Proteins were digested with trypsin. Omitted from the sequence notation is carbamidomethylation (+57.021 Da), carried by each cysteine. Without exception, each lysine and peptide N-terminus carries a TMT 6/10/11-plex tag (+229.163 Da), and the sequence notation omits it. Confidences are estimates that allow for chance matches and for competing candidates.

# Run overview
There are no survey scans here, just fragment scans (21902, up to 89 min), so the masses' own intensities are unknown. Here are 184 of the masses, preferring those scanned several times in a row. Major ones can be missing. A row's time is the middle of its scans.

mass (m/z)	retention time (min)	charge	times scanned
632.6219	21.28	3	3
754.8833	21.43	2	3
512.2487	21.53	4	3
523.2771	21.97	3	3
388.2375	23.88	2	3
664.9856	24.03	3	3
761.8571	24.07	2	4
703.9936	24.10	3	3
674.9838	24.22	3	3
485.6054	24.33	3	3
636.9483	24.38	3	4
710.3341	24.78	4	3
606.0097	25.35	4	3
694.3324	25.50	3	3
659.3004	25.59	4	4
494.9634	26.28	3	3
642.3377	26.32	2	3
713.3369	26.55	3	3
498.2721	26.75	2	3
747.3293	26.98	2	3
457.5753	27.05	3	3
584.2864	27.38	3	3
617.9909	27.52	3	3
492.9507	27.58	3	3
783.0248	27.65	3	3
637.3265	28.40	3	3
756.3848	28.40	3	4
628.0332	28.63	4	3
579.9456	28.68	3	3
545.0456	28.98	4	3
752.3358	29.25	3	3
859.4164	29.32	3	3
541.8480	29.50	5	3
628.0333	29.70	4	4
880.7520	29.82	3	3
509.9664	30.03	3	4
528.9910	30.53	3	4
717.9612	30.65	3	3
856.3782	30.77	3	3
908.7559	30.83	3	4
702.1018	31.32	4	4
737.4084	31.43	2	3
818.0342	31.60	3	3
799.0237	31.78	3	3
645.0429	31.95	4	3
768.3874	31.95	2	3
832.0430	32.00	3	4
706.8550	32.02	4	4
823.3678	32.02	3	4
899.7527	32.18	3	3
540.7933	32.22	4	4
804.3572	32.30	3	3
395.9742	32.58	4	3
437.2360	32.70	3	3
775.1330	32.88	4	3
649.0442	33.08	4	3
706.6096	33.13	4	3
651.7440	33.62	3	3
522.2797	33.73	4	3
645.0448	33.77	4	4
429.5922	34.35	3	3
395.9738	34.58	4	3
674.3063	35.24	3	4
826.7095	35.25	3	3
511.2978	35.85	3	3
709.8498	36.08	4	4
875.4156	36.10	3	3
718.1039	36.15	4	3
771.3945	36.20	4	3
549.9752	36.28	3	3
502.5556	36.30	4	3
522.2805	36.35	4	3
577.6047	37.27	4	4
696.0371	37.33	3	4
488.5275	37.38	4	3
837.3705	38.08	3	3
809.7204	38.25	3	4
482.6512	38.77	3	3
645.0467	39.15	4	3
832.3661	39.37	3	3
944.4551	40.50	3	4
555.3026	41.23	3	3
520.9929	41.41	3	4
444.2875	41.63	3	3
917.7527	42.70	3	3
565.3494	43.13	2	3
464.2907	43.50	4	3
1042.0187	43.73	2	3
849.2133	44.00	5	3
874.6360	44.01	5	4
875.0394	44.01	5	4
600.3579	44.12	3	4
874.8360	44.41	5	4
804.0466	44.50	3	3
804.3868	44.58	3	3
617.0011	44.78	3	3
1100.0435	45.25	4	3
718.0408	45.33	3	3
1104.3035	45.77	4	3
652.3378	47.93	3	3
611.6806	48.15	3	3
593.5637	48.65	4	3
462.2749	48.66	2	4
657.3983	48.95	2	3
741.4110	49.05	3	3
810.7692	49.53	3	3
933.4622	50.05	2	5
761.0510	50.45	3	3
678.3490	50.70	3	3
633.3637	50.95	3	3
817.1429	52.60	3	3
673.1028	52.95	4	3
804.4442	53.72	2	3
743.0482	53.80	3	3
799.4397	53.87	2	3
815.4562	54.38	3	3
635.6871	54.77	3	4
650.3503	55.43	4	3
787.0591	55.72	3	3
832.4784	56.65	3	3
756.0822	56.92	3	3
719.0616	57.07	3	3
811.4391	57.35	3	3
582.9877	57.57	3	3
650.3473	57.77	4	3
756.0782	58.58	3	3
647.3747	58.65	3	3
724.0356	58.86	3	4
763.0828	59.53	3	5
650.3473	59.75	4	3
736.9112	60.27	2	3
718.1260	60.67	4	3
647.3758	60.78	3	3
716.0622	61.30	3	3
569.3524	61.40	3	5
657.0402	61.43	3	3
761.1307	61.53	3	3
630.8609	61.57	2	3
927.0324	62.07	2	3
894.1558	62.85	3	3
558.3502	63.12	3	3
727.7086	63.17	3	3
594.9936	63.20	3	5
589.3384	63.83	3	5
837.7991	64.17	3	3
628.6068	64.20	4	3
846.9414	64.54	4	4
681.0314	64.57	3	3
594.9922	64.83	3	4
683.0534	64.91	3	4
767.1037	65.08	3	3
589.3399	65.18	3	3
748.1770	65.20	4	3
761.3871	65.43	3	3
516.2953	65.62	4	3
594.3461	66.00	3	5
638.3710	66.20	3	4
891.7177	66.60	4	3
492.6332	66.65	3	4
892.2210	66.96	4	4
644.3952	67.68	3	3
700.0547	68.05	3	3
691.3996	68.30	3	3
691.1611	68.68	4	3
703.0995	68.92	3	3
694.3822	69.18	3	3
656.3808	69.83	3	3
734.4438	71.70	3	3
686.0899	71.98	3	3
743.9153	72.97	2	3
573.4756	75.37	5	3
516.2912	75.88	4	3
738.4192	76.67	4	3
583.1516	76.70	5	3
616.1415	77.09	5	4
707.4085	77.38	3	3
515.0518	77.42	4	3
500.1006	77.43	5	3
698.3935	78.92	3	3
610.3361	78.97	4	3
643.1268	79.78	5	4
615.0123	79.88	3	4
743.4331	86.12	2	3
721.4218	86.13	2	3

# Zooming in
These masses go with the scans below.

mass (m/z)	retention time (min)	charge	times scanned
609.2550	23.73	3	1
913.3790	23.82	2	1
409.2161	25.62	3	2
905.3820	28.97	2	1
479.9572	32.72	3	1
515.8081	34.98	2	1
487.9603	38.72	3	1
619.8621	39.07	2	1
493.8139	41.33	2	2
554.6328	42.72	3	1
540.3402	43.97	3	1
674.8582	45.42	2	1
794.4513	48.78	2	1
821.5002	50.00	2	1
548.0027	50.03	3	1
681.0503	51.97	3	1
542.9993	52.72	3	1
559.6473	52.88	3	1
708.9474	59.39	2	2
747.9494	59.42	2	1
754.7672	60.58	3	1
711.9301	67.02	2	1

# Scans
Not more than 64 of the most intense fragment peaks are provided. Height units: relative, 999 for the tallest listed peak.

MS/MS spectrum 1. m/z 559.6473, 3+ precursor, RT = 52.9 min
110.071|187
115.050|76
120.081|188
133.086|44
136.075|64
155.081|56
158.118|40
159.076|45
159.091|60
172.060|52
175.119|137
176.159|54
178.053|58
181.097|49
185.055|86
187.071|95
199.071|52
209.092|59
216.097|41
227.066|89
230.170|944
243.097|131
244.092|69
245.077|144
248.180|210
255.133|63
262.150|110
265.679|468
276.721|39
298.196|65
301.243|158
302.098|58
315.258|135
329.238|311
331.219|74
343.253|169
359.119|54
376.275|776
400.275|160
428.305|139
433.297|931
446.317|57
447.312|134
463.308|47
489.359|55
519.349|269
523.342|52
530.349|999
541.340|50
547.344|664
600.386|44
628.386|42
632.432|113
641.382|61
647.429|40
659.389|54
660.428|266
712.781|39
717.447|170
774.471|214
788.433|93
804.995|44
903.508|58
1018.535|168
Rank 1: IGFIGGEDEPGK
Match confidence: firm, 99%
Ions assigned: 115.05 -> internal GG, 120.08 -> Imm-F, 155.08 -> internal PG, 159.08 -> internal GE-CO, 187.07 -> internal GE, 227.07 -> internal ED-H2O, 230.17 -> intact tag, 244.09 -> internal GGE, 245.08 -> internal ED, 265.68 -> y3²⁺, 302.10 -> internal GED, 315.26 -> a1, 343.25 -> b1, 359.12 -> internal GGED, 376.28 -> y1, 400.28 -> b2, 433.30 -> y2, 519.35 -> a3, 530.35 -> y3, 547.34 -> b3, 632.43 -> a4, 641.38 -> y4-H2O, 659.39 -> y4, 660.43 -> b4, 717.45 -> b5, 774.47 -> b6, 903.51 -> b7, 1018.54 -> b8

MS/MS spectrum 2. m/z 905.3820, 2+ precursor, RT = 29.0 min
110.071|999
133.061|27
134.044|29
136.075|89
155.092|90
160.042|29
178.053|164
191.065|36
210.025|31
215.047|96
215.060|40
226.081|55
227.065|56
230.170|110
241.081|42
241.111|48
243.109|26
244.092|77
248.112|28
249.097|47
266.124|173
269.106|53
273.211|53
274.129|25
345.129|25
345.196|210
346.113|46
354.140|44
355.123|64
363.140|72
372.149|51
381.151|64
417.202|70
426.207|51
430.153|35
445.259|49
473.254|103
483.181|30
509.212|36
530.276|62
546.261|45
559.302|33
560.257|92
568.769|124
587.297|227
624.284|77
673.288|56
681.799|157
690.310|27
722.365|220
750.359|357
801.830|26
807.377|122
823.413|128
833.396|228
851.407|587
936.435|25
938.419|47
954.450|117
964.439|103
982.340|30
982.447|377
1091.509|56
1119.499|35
Rank 1: DQGGYTMHQDQEGD
Match confidence: firm, 99%
Ions assigned: 110.07 -> Imm-H, 134.04 -> y1, 136.08 -> Imm-Y, 191.07 -> y2, 230.17 -> intact tag, 241.11 -> internal MH-CO, 243.11 -> internal QGG, 244.09 -> internal QD, 266.12 -> internal HQ, 269.11 -> internal MH, 345.20 -> b1, 372.15 -> internal QDQ, 381.15 -> internal HQD, 430.15 -> y4-H2O, 445.26 -> a2, 473.25 -> b2, 509.21 -> internal HQDQ, 530.28 -> b3, 559.30 -> a4, 560.26 -> b8²⁺, 587.30 -> b4, 624.28 -> b9²⁺, 673.29 -> b10-NH3²⁺, 681.80 -> b10²⁺, 722.37 -> a5, 750.36 -> b5, 801.83 -> b12-NH3²⁺, 823.41 -> a6, 833.40 -> b6-H2O, 851.41 -> b6, 954.45 -> a7, 964.44 -> b7-H2O, 982.45 -> b7, 1091.51 -> a8, 1119.50 -> b8

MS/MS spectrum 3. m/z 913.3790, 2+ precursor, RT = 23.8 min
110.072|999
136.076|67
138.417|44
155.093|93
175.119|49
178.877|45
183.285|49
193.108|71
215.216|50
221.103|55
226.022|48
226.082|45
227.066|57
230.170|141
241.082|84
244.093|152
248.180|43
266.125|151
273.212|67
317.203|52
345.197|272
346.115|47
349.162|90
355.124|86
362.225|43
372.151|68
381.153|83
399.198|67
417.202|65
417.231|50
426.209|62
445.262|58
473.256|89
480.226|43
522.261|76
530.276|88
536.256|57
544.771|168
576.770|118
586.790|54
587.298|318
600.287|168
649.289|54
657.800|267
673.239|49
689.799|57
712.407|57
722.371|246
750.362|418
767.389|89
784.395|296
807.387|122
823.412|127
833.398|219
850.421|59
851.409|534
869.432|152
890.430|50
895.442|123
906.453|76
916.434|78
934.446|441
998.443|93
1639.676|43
Relative to scan 2, this peptide measures about 15.99 Da heavier. Shared peaks include that scan's b1, b2, b3, b4, b5 and b6. Moved by the same mass, divided by the ion's charge: scan 2's b7 to 998.44, b10²⁺ to 689.80.
Rank 1: DQGGYTM[Oxidation]HQDQEGD
Match confidence: firm, 99%
Ions assigned: 110.07 -> Imm-H, 136.08 -> Imm-Y, 230.17 -> intact tag, 244.09 -> internal QD, 266.13 -> internal HQ, 317.20 -> a1, 345.20 -> b1, 372.15 -> internal QDQ, 381.15 -> internal HQD, 445.26 -> a2, 473.26 -> b2, 530.28 -> b3, 587.30 -> b4, 673.24 -> y6-H2O, 689.80 -> b10²⁺, 722.37 -> a5, 750.36 -> b5, 823.41 -> a6, 833.40 -> b6-H2O, 851.41 -> b6, 934.45 -> b7-CH4SO, 998.44 -> b7

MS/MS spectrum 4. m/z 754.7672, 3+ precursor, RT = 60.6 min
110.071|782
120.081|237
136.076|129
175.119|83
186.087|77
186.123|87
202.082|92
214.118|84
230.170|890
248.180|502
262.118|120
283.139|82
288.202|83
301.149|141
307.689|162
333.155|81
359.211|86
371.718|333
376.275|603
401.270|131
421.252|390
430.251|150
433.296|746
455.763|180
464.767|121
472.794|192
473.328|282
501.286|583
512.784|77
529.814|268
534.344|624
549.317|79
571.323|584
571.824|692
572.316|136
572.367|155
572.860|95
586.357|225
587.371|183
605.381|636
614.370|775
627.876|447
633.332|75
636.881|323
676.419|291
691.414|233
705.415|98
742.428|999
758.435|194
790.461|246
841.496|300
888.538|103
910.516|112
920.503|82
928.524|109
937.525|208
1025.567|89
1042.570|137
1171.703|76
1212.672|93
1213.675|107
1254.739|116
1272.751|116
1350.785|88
Rank 1: EAAIQVSNVAIFNAATGK
Match confidence: firm, 99%
Ions assigned: 120.08 -> Imm-F, 186.09 -> internal NA, 186.12 -> internal NV-CO, 202.08 -> internal SN, 214.12 -> internal NV, 230.17 -> intact tag, 262.12 -> internal FN, 283.14 -> internal VSN-H2O, 301.15 -> internal VSN, 333.16 -> internal FNA, 359.21 -> b1, 376.28 -> y1, 430.25 -> b2, 433.30 -> y2, 501.29 -> b3, 534.34 -> y3, 587.37 -> y4-H2O, 605.38 -> y4, 614.37 -> b4, 676.42 -> y5, 742.43 -> b5, 790.46 -> y6, 841.50 -> b6, 910.52 -> b7-H2O, 920.50 -> y7-NH3, 928.52 -> b7, 937.53 -> y7, 1042.57 -> b8, 1212.67 -> b10, 1213.68 -> b10 M+1

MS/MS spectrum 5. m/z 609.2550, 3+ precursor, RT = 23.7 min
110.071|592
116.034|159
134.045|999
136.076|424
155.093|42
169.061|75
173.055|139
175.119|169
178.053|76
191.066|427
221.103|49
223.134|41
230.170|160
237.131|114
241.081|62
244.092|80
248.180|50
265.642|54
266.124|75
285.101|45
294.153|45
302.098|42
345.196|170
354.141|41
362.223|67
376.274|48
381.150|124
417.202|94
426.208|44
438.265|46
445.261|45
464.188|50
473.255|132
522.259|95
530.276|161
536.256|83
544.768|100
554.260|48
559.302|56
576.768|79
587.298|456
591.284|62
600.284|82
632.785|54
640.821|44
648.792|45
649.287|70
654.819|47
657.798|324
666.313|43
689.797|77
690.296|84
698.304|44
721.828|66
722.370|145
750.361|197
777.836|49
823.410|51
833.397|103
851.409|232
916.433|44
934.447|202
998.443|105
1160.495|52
The same neutral mass as scan 3, in a different charge state and at about the same time. Shared peaks include scan 3's b1, b2, b3, b4, b5, b6, b7 and b10²⁺.
Rank 1: DQGGYTM[Oxidation]HQDQEGD
Match confidence: firm, 99%
Ions assigned: 110.07 -> Imm-H, 116.03 -> y1-H2O, 134.05 -> y1, 136.08 -> Imm-Y, 173.06 -> y2-H2O, 191.07 -> y2, 230.17 -> intact tag, 244.09 -> internal QD, 266.12 -> internal HQ, 285.10 -> internal M[Oxidation]H, 302.10 -> y3-H2O, 345.20 -> b1, 381.15 -> internal HQD, 445.26 -> a2, 473.26 -> b2, 530.28 -> b3, 559.30 -> a4, 587.30 -> b4, 689.80 -> b10²⁺, 690.30 -> b10²⁺ M+1, 722.37 -> a5, 750.36 -> b5, 823.41 -> a6, 833.40 -> b6-H2O, 851.41 -> b6, 934.45 -> b7-CH4SO, 998.44 -> b7

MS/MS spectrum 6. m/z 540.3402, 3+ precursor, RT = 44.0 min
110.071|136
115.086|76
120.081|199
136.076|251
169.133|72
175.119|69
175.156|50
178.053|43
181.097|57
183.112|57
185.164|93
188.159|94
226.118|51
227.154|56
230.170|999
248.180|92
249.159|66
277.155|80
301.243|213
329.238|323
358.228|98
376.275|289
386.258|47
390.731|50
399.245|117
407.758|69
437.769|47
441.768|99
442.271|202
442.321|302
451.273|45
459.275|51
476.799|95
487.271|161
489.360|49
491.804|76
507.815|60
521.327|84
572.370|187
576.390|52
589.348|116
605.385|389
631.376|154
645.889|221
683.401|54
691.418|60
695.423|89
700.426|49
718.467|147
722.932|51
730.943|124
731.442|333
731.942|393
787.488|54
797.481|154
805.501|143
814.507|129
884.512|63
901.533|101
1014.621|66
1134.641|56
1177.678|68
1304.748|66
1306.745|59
Rank 1: VIYLSPQGRK
Match confidence: firm, 99%
Ions assigned: 136.08 -> Imm-Y, 226.12 -> internal PQ, 230.17 -> intact tag, 249.16 -> internal IY-CO, 277.16 -> internal IY, 301.24 -> a1, 329.24 -> b1, 376.28 -> y1, 399.25 -> y5-NH3²⁺, 407.76 -> y5²⁺, 442.27 -> y6-H2O²⁺, 442.32 -> b2, 451.27 -> y6²⁺, 507.82 -> y7²⁺, 572.37 -> y3-NH3, 589.35 -> y8²⁺, 605.39 -> b3, 645.89 -> y9²⁺, 700.43 -> y4-NH3, 718.47 -> b4, 787.49 -> b5-H2O, 797.48 -> y5-NH3, 805.50 -> b5, 814.51 -> y5, 884.51 -> y6-NH3, 901.53 -> y6, 1014.62 -> y7, 1177.68 -> y8

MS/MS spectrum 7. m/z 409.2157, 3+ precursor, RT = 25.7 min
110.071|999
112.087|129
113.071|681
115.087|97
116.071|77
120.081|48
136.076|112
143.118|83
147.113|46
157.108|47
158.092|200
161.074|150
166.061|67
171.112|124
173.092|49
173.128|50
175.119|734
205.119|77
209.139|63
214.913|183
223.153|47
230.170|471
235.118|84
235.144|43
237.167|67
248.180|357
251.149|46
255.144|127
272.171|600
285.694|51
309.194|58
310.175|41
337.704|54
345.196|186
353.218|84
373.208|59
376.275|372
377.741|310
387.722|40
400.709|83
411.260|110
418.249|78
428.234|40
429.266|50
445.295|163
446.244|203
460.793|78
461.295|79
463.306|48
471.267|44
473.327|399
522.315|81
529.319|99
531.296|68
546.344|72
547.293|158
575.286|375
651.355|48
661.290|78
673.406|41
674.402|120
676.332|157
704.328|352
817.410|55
Rank 1: DTEELHPR
Match confidence: firm, 99%
Ions assigned: 110.07 -> Imm-H, 112.09 -> Imm-R-NH3, 157.11 -> y1-H2O, 158.09 -> y1-NH3, 175.12 -> y1, 205.12 -> y3²⁺, 223.15 -> internal LH-CO, 230.17 -> intact tag, 235.12 -> internal HP, 251.15 -> internal LH, 255.14 -> y2-NH3, 272.17 -> y2, 345.20 -> b1, 418.25 -> a2, 428.23 -> b2-H2O, 446.24 -> b2, 522.32 -> y4, 547.29 -> a3, 575.29 -> b3, 651.36 -> y5, 676.33 -> a4, 704.33 -> b4, 817.41 -> b5

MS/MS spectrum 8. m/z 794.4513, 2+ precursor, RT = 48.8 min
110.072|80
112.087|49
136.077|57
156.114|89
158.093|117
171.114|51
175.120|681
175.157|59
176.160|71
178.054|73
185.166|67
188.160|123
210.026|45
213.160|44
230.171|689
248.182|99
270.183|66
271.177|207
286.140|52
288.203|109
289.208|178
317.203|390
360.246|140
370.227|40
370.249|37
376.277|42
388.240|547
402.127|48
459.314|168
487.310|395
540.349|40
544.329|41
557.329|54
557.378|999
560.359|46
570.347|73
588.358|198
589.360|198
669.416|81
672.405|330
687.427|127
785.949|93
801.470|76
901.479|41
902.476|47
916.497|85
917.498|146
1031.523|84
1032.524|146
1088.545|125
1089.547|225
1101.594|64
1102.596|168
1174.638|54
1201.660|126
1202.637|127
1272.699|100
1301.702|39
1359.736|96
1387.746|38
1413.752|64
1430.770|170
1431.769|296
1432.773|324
Rank 1: SAVTVNDDGLVLR
Match confidence: firm, 99%
Ions assigned: 112.09 -> Imm-R-NH3, 158.09 -> y1-NH3, 171.11 -> internal AV, 175.12 -> y1, 185.17 -> internal LV-CO, 213.16 -> internal LV, 230.17 -> intact tag, 270.18 -> internal GLV, 271.18 -> y2-NH3, 286.14 -> internal DGL, 288.20 -> y2, 289.21 -> a1, 317.20 -> b1, 360.25 -> a2, 370.23 -> b2-H2O, 370.25 -> y3-NH3, 388.24 -> b2, 402.13 -> internal NDDG, 459.31 -> a3, 487.31 -> b3, 540.35 -> y5-NH3, 557.38 -> y5, 560.36 -> a4, 570.35 -> b4-H2O, 588.36 -> b4, 669.42 -> b5-H2O, 672.41 -> y6, 687.43 -> b5, 801.47 -> b6, 901.48 -> y8, 902.48 -> y8 M+1, 916.50 -> b7, 1031.52 -> b8, 1088.55 -> b9, 1101.59 -> y10

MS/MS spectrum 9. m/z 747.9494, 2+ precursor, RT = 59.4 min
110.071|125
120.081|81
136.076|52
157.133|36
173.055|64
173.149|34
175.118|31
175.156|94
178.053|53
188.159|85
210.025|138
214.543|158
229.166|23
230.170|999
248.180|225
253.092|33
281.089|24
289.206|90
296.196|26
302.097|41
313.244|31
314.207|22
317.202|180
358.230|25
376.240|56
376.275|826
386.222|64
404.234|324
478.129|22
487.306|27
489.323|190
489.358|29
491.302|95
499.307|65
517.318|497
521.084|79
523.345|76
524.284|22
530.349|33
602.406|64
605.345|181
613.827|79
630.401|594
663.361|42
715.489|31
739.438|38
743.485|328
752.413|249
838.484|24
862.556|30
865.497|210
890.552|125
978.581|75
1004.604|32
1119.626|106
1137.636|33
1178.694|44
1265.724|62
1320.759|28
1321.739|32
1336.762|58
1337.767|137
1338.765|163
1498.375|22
Rank 1: SSLLLFNDK
Match confidence: firm, 99%
Ions assigned: 120.08 -> Imm-F, 230.17 -> intact tag, 289.21 -> a1, 296.20 -> internal SLL-H2O, 314.21 -> internal SLL, 317.20 -> b1, 376.24 -> a2, 376.28 -> y1, 386.22 -> b2-H2O, 404.23 -> b2, 489.32 -> a3, 491.30 -> y2, 499.31 -> b3-H2O, 517.32 -> b3, 602.41 -> a4, 605.35 -> y3, 630.40 -> b4, 715.49 -> a5, 739.44 -> prec-NH3²⁺, 743.49 -> b5, 752.41 -> y4, 862.56 -> a6, 865.50 -> y5, 890.55 -> b6, 978.58 -> y6, 1004.60 -> b7, 1119.63 -> b8, 1178.69 -> y8

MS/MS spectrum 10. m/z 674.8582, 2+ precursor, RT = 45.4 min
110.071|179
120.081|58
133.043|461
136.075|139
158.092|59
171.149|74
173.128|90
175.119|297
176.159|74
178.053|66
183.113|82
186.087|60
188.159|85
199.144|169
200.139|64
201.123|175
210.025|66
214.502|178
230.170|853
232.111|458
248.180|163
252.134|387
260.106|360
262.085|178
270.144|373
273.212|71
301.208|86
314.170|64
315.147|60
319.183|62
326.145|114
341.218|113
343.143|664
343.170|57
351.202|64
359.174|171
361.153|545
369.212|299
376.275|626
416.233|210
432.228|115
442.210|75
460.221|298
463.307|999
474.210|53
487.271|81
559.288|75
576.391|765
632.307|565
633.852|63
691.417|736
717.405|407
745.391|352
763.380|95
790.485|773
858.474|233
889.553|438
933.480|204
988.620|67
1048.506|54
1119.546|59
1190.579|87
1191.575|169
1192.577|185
Rank 1: ADTDILMGQR
Match confidence: firm, 99%
Ions assigned: 158.09 -> y1-NH3, 175.12 -> y1, 230.17 -> intact tag, 273.21 -> a1, 301.21 -> b1, 343.17 -> y3-NH3, 416.23 -> b2, 474.21 -> y4-NH3, 632.31 -> b4, 717.41 -> y6, 745.39 -> b5, 858.47 -> b6, 933.48 -> y8, 1048.51 -> y9

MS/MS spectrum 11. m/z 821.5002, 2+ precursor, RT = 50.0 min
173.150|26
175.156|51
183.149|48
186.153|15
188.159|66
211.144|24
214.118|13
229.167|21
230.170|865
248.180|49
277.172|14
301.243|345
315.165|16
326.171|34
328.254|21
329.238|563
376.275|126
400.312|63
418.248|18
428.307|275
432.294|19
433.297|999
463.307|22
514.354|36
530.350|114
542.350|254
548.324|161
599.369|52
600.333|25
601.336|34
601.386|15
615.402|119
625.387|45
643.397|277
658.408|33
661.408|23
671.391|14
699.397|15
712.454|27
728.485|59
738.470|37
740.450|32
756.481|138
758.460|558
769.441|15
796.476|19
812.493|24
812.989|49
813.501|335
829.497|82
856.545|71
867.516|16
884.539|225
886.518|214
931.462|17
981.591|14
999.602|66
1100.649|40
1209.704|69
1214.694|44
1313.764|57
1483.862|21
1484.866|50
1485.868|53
Rank 1: VVNTLGAPIDGK
Match confidence: firm, 99%
Ions assigned: 183.15 -> internal PI-CO, 211.14 -> internal PI, 214.12 -> internal VN, 230.17 -> intact tag, 301.24 -> a1, 315.17 -> internal VNT, 326.17 -> internal PID, 329.24 -> b1, 376.28 -> y1, 400.31 -> a2, 428.31 -> b2, 433.30 -> y2, 514.35 -> a3, 542.35 -> b3, 548.32 -> y3, 615.40 -> a4, 625.39 -> b4-H2O, 643.40 -> b4, 661.41 -> y4, 728.49 -> a5, 738.47 -> b5-H2O, 740.45 -> y5-H2O, 756.48 -> b5, 758.46 -> y5, 796.48 -> b6-NH3, 812.49 -> prec-H2O²⁺, 812.99 -> prec-NH3²⁺, 813.50 -> b6, 829.50 -> y6, 856.55 -> a7, 867.52 -> b7-NH3, 884.54 -> b7, 886.52 -> y7, 981.59 -> b8, 999.60 -> y8, 1100.65 -> y9, 1209.70 -> b10, 1214.69 -> y10, 1313.76 -> y11

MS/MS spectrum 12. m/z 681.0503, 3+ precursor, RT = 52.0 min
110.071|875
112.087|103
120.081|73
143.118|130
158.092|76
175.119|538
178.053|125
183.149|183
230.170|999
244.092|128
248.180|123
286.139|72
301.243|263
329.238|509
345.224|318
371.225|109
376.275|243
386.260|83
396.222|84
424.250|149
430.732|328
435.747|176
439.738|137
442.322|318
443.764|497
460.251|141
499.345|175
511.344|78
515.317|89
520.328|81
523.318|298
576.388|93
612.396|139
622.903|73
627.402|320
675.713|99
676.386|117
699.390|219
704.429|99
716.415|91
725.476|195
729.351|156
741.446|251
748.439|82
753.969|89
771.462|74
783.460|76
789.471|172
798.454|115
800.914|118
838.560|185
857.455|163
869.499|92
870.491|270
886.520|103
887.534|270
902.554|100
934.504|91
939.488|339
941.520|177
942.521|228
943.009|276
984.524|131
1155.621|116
Rank 1: VIGQNEAVDAVSNAIRR
Match confidence: firm, 99%
Ions assigned: 112.09 -> Imm-R-NH3, 158.09 -> y1-NH3, 175.12 -> y1, 230.17 -> intact tag, 286.14 -> internal AVD, 301.24 -> a1, 329.24 -> b1, 442.32 -> b2, 443.76 -> y8²⁺, 499.35 -> b3, 627.40 -> b4, 699.39 -> y6-NH3, 716.42 -> y6, 741.45 -> b5, 798.45 -> y7-NH3, 869.50 -> y8-NH3, 870.49 -> b6, 886.52 -> y8, 941.52 -> b7, 984.52 -> y9-NH3, 1155.62 -> b9

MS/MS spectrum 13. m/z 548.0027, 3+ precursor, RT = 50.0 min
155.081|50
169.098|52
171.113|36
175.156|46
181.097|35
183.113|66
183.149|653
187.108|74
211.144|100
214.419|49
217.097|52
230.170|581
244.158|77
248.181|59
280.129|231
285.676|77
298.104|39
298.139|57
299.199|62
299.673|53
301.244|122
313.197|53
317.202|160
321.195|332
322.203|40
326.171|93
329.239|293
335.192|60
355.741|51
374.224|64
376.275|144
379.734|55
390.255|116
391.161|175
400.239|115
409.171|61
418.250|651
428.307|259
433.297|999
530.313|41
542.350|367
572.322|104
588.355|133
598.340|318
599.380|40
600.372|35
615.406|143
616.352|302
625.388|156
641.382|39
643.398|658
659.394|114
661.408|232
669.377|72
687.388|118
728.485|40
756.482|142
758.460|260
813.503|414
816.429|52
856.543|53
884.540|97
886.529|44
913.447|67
Same neutral mass as scan 11, at another charge and at about the same time. The peaks in common include that scan's b4, b5, b6, b7, y1, y2, y4 and y5.
Rank 1: VVNTLGAPIDGK
Match confidence: firm, 99%
Ions assigned: 169.10 -> internal AP, 171.11 -> internal LG, 183.15 -> internal PI-CO, 211.14 -> internal PI, 230.17 -> intact tag, 301.24 -> a1, 322.20 -> y4-H2O²⁺, 326.17 -> internal PID, 329.24 -> b1, 376.28 -> y1, 379.73 -> y5²⁺, 428.31 -> b2, 433.30 -> y2, 530.31 -> y3-H2O, 542.35 -> b3, 615.41 -> a4, 625.39 -> b4-H2O, 643.40 -> b4, 661.41 -> y4, 728.49 -> a5, 756.48 -> b5, 758.46 -> y5, 813.50 -> b6, 856.54 -> a7, 884.54 -> b7

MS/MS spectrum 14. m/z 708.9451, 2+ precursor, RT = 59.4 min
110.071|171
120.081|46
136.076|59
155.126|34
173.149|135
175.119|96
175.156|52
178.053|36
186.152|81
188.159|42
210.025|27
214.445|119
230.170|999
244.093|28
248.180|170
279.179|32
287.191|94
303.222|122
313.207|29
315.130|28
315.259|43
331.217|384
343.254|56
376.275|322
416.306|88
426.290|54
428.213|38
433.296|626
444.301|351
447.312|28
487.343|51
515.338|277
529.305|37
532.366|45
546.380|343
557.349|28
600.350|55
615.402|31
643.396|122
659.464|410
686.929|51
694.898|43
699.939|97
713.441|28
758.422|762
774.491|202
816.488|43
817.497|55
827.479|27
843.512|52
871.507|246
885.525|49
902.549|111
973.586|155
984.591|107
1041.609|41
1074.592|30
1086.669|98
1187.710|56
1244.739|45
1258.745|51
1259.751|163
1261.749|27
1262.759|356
Rank 1: TLAQDILGK
Match confidence: firm, 99%
Ions assigned: 230.17 -> intact tag, 244.09 -> internal QD, 303.22 -> a1, 315.13 -> internal AQD, 331.22 -> b1, 376.28 -> y1, 416.31 -> a2, 426.29 -> b2-H2O, 428.21 -> internal LAQD, 433.30 -> y2, 444.30 -> b2, 487.34 -> a3, 515.34 -> b3, 546.38 -> y3, 615.40 -> a4, 643.40 -> b4, 659.46 -> y4, 699.94 -> prec-H2O²⁺, 758.42 -> b5, 774.49 -> y5, 843.51 -> a6, 871.51 -> b6, 885.53 -> y6-NH3, 902.55 -> y6, 973.59 -> y7, 984.59 -> b7, 1041.61 -> b8, 1086.67 -> y8
Likely interfering peptide: LAADLNTVLTR (2+, m/z 708.43): 175.12 -> y1, 600.35 -> b4, 713.44 -> b5, 816.49 -> y7, 827.48 -> b6

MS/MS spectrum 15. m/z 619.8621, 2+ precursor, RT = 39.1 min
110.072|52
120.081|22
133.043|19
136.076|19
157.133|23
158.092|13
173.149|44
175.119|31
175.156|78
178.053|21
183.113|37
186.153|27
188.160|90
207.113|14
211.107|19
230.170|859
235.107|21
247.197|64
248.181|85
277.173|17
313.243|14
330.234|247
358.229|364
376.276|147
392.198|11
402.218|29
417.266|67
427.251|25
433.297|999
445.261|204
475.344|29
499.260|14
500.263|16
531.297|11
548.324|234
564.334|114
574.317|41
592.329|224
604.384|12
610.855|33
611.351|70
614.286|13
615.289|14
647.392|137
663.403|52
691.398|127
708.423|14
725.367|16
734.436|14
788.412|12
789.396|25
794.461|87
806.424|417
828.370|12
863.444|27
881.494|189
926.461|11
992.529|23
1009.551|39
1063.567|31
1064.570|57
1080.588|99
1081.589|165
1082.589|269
Rank 1: QSFVDGK
Match confidence: firm, 99%
Ions assigned: 120.08 -> Imm-F, 207.11 -> internal SF-CO, 230.17 -> intact tag, 235.11 -> internal SF, 330.23 -> a1, 358.23 -> b1, 376.28 -> y1, 417.27 -> a2, 427.25 -> b2-H2O, 433.30 -> y2, 445.26 -> b2, 531.30 -> y3-NH3, 548.32 -> y3, 564.33 -> a3, 574.32 -> b3-H2O, 592.33 -> b3, 610.86 -> prec-H2O²⁺, 611.35 -> prec-NH3²⁺, 647.39 -> y4, 663.40 -> a4, 691.40 -> b4, 788.41 -> b5-H2O, 789.40 -> b5-NH3, 794.46 -> y5, 806.42 -> b5, 863.44 -> b6, 881.49 -> y6

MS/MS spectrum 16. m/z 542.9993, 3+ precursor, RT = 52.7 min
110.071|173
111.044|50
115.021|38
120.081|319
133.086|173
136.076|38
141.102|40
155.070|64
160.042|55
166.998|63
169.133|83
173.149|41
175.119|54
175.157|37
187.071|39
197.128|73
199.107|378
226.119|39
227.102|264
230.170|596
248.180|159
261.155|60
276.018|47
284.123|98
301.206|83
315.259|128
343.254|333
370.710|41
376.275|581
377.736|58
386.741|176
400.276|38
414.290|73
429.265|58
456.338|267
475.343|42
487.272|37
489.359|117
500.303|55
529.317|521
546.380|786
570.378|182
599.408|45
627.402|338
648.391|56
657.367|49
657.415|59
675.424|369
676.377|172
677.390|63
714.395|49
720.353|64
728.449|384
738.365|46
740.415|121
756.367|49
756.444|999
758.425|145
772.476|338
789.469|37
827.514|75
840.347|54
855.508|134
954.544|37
Rank 1: IINGEVPEGLK
Match confidence: firm, 99%
Ions assigned: 169.13 -> internal VP-CO, 187.07 -> internal GE, 197.13 -> internal VP, 199.11 -> internal PE-CO, 227.10 -> internal PE, 230.17 -> intact tag, 284.12 -> internal PEG, 315.26 -> a1, 343.25 -> b1, 376.28 -> y1, 377.74 -> y5-H2O²⁺, 386.74 -> y5²⁺, 456.34 -> b2, 489.36 -> y2, 546.38 -> y3, 570.38 -> b3, 599.41 -> a4, 627.40 -> b4, 657.42 -> y4-H2O, 675.42 -> y4, 728.45 -> a5, 756.44 -> b5, 772.48 -> y5, 827.51 -> a6, 855.51 -> b6

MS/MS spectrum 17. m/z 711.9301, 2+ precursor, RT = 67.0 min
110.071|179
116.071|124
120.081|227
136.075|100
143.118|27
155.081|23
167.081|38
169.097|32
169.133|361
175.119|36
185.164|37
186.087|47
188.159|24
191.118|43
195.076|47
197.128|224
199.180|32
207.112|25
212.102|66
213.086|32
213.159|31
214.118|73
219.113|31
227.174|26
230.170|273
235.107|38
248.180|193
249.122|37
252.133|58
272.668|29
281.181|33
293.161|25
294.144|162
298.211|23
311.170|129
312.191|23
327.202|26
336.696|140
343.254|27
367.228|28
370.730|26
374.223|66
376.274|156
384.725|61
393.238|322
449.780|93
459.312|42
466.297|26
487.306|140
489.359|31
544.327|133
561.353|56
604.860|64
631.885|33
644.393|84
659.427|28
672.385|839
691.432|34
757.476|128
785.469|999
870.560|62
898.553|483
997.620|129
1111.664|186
Rank 1: GSIGQLLVNPVP
Match confidence: firm, 99%
Ions assigned: 116.07 -> y1, 185.16 -> internal LV-CO, 186.09 -> internal GQ, 197.13 -> y2-H2O, 199.18 -> internal LL-CO, 212.10 -> internal NP, 213.16 -> internal LV, 214.12 -> internal VN, 227.17 -> internal LL, 230.17 -> intact tag, 311.17 -> internal VNP, 312.19 -> y3, 327.20 -> internal LVN, 374.22 -> b2, 459.31 -> a3, 487.31 -> b3, 544.33 -> b4, 644.39 -> a5, 672.39 -> b5, 757.48 -> a6, 785.47 -> b6, 870.56 -> a7, 898.55 -> b7, 997.62 -> b8, 1111.66 -> b9

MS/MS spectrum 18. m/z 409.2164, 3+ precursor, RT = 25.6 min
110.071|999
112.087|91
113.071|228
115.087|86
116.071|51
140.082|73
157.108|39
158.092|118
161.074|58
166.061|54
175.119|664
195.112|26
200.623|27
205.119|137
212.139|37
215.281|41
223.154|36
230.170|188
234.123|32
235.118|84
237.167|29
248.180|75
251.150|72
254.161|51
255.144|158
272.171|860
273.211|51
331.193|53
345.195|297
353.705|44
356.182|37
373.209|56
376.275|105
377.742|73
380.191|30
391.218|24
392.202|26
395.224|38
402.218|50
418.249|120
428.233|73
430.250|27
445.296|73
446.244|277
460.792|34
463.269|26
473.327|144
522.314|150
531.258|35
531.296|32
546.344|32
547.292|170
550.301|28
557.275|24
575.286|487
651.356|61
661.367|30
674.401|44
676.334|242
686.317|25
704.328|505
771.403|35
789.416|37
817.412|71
Same precursor as scan 7 and at about the same time. Shared peaks include that scan's b3, b4, b5, y1, y2, y3²⁺, y4 and y5.
Rank 1: DTEELHPR
Match confidence: firm, 99%
Ions assigned: 110.07 -> Imm-H, 112.09 -> Imm-R-NH3, 157.11 -> y1-H2O, 158.09 -> y1-NH3, 175.12 -> y1, 205.12 -> y3²⁺, 223.15 -> internal LH-CO, 230.17 -> intact tag, 235.12 -> internal HP, 251.15 -> internal LH, 254.16 -> y2-H2O, 255.14 -> y2-NH3, 272.17 -> y2, 345.20 -> b1, 380.19 -> internal ELH, 391.22 -> y3-H2O, 392.20 -> y3-NH3, 418.25 -> a2, 428.23 -> b2-H2O, 446.24 -> b2, 522.31 -> y4, 547.29 -> a3, 557.28 -> b3-H2O, 575.29 -> b3, 651.36 -> y5, 676.33 -> a4, 686.32 -> b4-H2O, 704.33 -> b4, 789.42 -> a5, 817.41 -> b5

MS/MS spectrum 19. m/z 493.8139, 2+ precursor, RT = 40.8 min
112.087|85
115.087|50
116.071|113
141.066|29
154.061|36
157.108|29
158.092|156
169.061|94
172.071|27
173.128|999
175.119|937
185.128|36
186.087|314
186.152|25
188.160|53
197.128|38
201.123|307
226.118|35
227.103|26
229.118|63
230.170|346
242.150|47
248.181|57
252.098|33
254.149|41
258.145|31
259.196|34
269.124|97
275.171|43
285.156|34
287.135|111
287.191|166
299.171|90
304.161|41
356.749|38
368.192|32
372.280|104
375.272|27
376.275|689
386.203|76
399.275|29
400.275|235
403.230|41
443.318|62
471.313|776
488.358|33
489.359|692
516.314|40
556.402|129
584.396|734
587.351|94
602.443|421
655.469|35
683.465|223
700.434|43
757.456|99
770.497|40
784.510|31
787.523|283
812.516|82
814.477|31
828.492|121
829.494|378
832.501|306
Rank 1: GIAIVER
Match confidence: firm, 99%
Ions assigned: 112.09 -> Imm-R-NH3, 157.11 -> y1-H2O, 158.09 -> y1-NH3, 175.12 -> y1, 230.17 -> intact tag, 259.20 -> a1, 287.14 -> y2-NH3, 287.19 -> b1, 304.16 -> y2, 372.28 -> a2, 386.20 -> y3-NH3, 400.28 -> b2, 403.23 -> y3, 443.32 -> a3, 471.31 -> b3, 516.31 -> y4, 556.40 -> a4, 584.40 -> b4, 587.35 -> y5, 655.47 -> a5, 683.47 -> b5, 700.43 -> y6

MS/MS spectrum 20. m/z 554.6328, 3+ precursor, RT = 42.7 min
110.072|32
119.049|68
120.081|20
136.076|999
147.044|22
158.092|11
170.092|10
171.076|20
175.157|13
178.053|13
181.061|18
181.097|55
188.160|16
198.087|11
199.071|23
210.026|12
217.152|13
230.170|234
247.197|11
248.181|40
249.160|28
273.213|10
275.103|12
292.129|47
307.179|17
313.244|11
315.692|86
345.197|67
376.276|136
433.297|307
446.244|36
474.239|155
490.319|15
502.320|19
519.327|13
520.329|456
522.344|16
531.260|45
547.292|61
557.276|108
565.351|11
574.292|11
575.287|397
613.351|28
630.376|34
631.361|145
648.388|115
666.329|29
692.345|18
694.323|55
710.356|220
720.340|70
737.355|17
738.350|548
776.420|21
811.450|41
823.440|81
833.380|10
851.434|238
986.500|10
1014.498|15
Rank 1: DETYLYQSGK
Match confidence: firm, 99%
Ions assigned: 136.08 -> Imm-Y, 217.15 -> y2²⁺, 230.17 -> intact tag, 292.13 -> internal YQ, 315.69 -> y4-H2O²⁺, 345.20 -> b1, 376.28 -> y1, 433.30 -> y2, 446.24 -> a2, 474.24 -> b2, 502.32 -> y3-H2O, 520.33 -> y3, 547.29 -> a3, 557.28 -> b3-H2O, 575.29 -> b3, 630.38 -> y4-H2O, 631.36 -> y4-NH3, 648.39 -> y4, 710.36 -> a4, 720.34 -> b4-H2O, 738.35 -> b4, 811.45 -> y5, 823.44 -> a5, 851.43 -> b5, 986.50 -> a6, 1014.50 -> b6

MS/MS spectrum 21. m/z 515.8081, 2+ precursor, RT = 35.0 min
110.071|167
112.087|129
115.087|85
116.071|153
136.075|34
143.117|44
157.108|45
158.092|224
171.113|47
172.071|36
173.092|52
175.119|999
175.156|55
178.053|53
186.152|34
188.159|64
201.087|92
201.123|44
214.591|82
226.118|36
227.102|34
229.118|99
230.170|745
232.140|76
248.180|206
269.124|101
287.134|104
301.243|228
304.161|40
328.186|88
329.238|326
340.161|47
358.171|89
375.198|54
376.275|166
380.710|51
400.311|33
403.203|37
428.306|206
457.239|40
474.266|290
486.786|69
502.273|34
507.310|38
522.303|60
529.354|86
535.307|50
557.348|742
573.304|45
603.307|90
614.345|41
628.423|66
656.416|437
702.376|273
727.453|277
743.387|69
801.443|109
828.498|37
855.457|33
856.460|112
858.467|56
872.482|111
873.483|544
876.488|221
Rank 1: VVEVAER
Match confidence: firm, 99%
Ions assigned: 112.09 -> Imm-R-NH3, 143.12 -> internal VA-CO, 157.11 -> y1-H2O, 158.09 -> y1-NH3, 171.11 -> internal VA, 173.09 -> internal AE-CO, 175.12 -> y1, 201.09 -> internal AE, 201.12 -> internal VE-CO, 229.12 -> internal VE, 230.17 -> intact tag, 287.13 -> y2-NH3, 301.24 -> a1, 304.16 -> y2, 328.19 -> internal VEV, 329.24 -> b1, 358.17 -> y3-NH3, 375.20 -> y3, 400.31 -> a2, 428.31 -> b2, 457.24 -> y4-NH3, 474.27 -> y4, 529.35 -> a3, 557.35 -> b3, 603.31 -> y5, 628.42 -> a4, 656.42 -> b4, 702.38 -> y6, 727.45 -> b5

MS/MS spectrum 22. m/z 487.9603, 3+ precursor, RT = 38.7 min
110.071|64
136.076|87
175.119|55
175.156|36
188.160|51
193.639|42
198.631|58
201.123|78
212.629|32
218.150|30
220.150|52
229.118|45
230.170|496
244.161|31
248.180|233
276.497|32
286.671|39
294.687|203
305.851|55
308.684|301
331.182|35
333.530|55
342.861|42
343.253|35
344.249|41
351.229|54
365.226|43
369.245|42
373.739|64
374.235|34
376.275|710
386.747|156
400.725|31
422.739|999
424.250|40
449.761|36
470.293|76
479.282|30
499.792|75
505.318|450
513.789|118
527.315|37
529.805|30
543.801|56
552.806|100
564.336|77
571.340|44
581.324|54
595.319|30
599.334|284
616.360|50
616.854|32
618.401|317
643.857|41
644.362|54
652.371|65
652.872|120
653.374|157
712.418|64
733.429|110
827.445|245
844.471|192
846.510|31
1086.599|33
Rank 1: RTELDIEK
Match confidence: firm, 99%
Ions assigned: 193.64 -> b1²⁺, 201.12 -> internal LD-CO, 229.12 -> internal LD, 230.17 -> intact tag, 244.16 -> b2²⁺, 308.68 -> b3²⁺, 365.23 -> b4²⁺, 376.28 -> y1, 422.74 -> b5²⁺, 470.29 -> b2-NH3, 479.28 -> b6²⁺, 505.32 -> y2, 529.81 -> y7-H2O²⁺, 543.80 -> b7²⁺, 599.33 -> b3-NH3, 616.36 -> b3, 618.40 -> y3, 712.42 -> b4-NH3, 733.43 -> y4, 827.45 -> b5-NH3, 844.47 -> b5, 846.51 -> y5, 1086.60 -> b7

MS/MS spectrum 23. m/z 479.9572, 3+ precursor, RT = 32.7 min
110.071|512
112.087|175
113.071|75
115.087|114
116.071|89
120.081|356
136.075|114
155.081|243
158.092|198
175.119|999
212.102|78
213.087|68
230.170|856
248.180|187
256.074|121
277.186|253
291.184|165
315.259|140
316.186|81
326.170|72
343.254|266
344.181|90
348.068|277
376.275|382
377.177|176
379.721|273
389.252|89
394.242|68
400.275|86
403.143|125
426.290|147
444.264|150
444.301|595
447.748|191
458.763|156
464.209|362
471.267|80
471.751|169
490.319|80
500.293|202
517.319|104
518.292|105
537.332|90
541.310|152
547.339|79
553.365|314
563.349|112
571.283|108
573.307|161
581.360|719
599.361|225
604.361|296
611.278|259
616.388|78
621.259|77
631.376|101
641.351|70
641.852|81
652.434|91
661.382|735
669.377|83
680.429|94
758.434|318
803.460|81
Rank 1: ITHVPGGGNK
Match confidence: firm, 99%
Ions assigned: 110.07 -> Imm-H, 212.10 -> internal PGG, 230.17 -> intact tag, 291.18 -> b3²⁺, 315.26 -> a1, 343.25 -> b1, 376.28 -> y1, 379.72 -> y6²⁺, 426.29 -> b2-H2O, 444.30 -> b2, 490.32 -> y2, 547.34 -> y3, 553.37 -> a3, 563.35 -> b3-H2O, 581.36 -> b3, 604.36 -> y4, 652.43 -> a4, 661.38 -> y5, 680.43 -> b4, 758.43 -> y6

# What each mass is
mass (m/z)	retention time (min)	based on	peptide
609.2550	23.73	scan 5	DQGGYTM[Oxidation]HQDQEGD
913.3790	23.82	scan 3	DQGGYTM[Oxidation]HQDQEGD
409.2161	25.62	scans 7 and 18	DTEELHPR
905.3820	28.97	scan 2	DQGGYTMHQDQEGD
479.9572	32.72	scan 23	ITHVPGGGNK
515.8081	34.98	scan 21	VVEVAER
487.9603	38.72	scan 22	RTELDIEK
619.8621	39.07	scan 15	QSFVDGK
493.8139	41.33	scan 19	GIAIVER
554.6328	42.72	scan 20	DETYLYQSGK
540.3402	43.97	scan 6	VIYLSPQGRK
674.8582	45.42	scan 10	ADTDILMGQR
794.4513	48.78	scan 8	SAVTVNDDGLVLR
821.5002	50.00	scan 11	VVNTLGAPIDGK
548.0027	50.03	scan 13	VVNTLGAPIDGK
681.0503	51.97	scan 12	VIGQNEAVDAVSNAIRR
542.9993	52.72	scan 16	IINGEVPEGLK
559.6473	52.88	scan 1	IGFIGGEDEPGK
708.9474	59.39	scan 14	TLAQDILGK
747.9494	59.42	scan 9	SSLLLFNDK
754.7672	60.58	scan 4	EAAIQVSNVAIFNAATGK
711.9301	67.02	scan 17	GSIGQLLVNPVP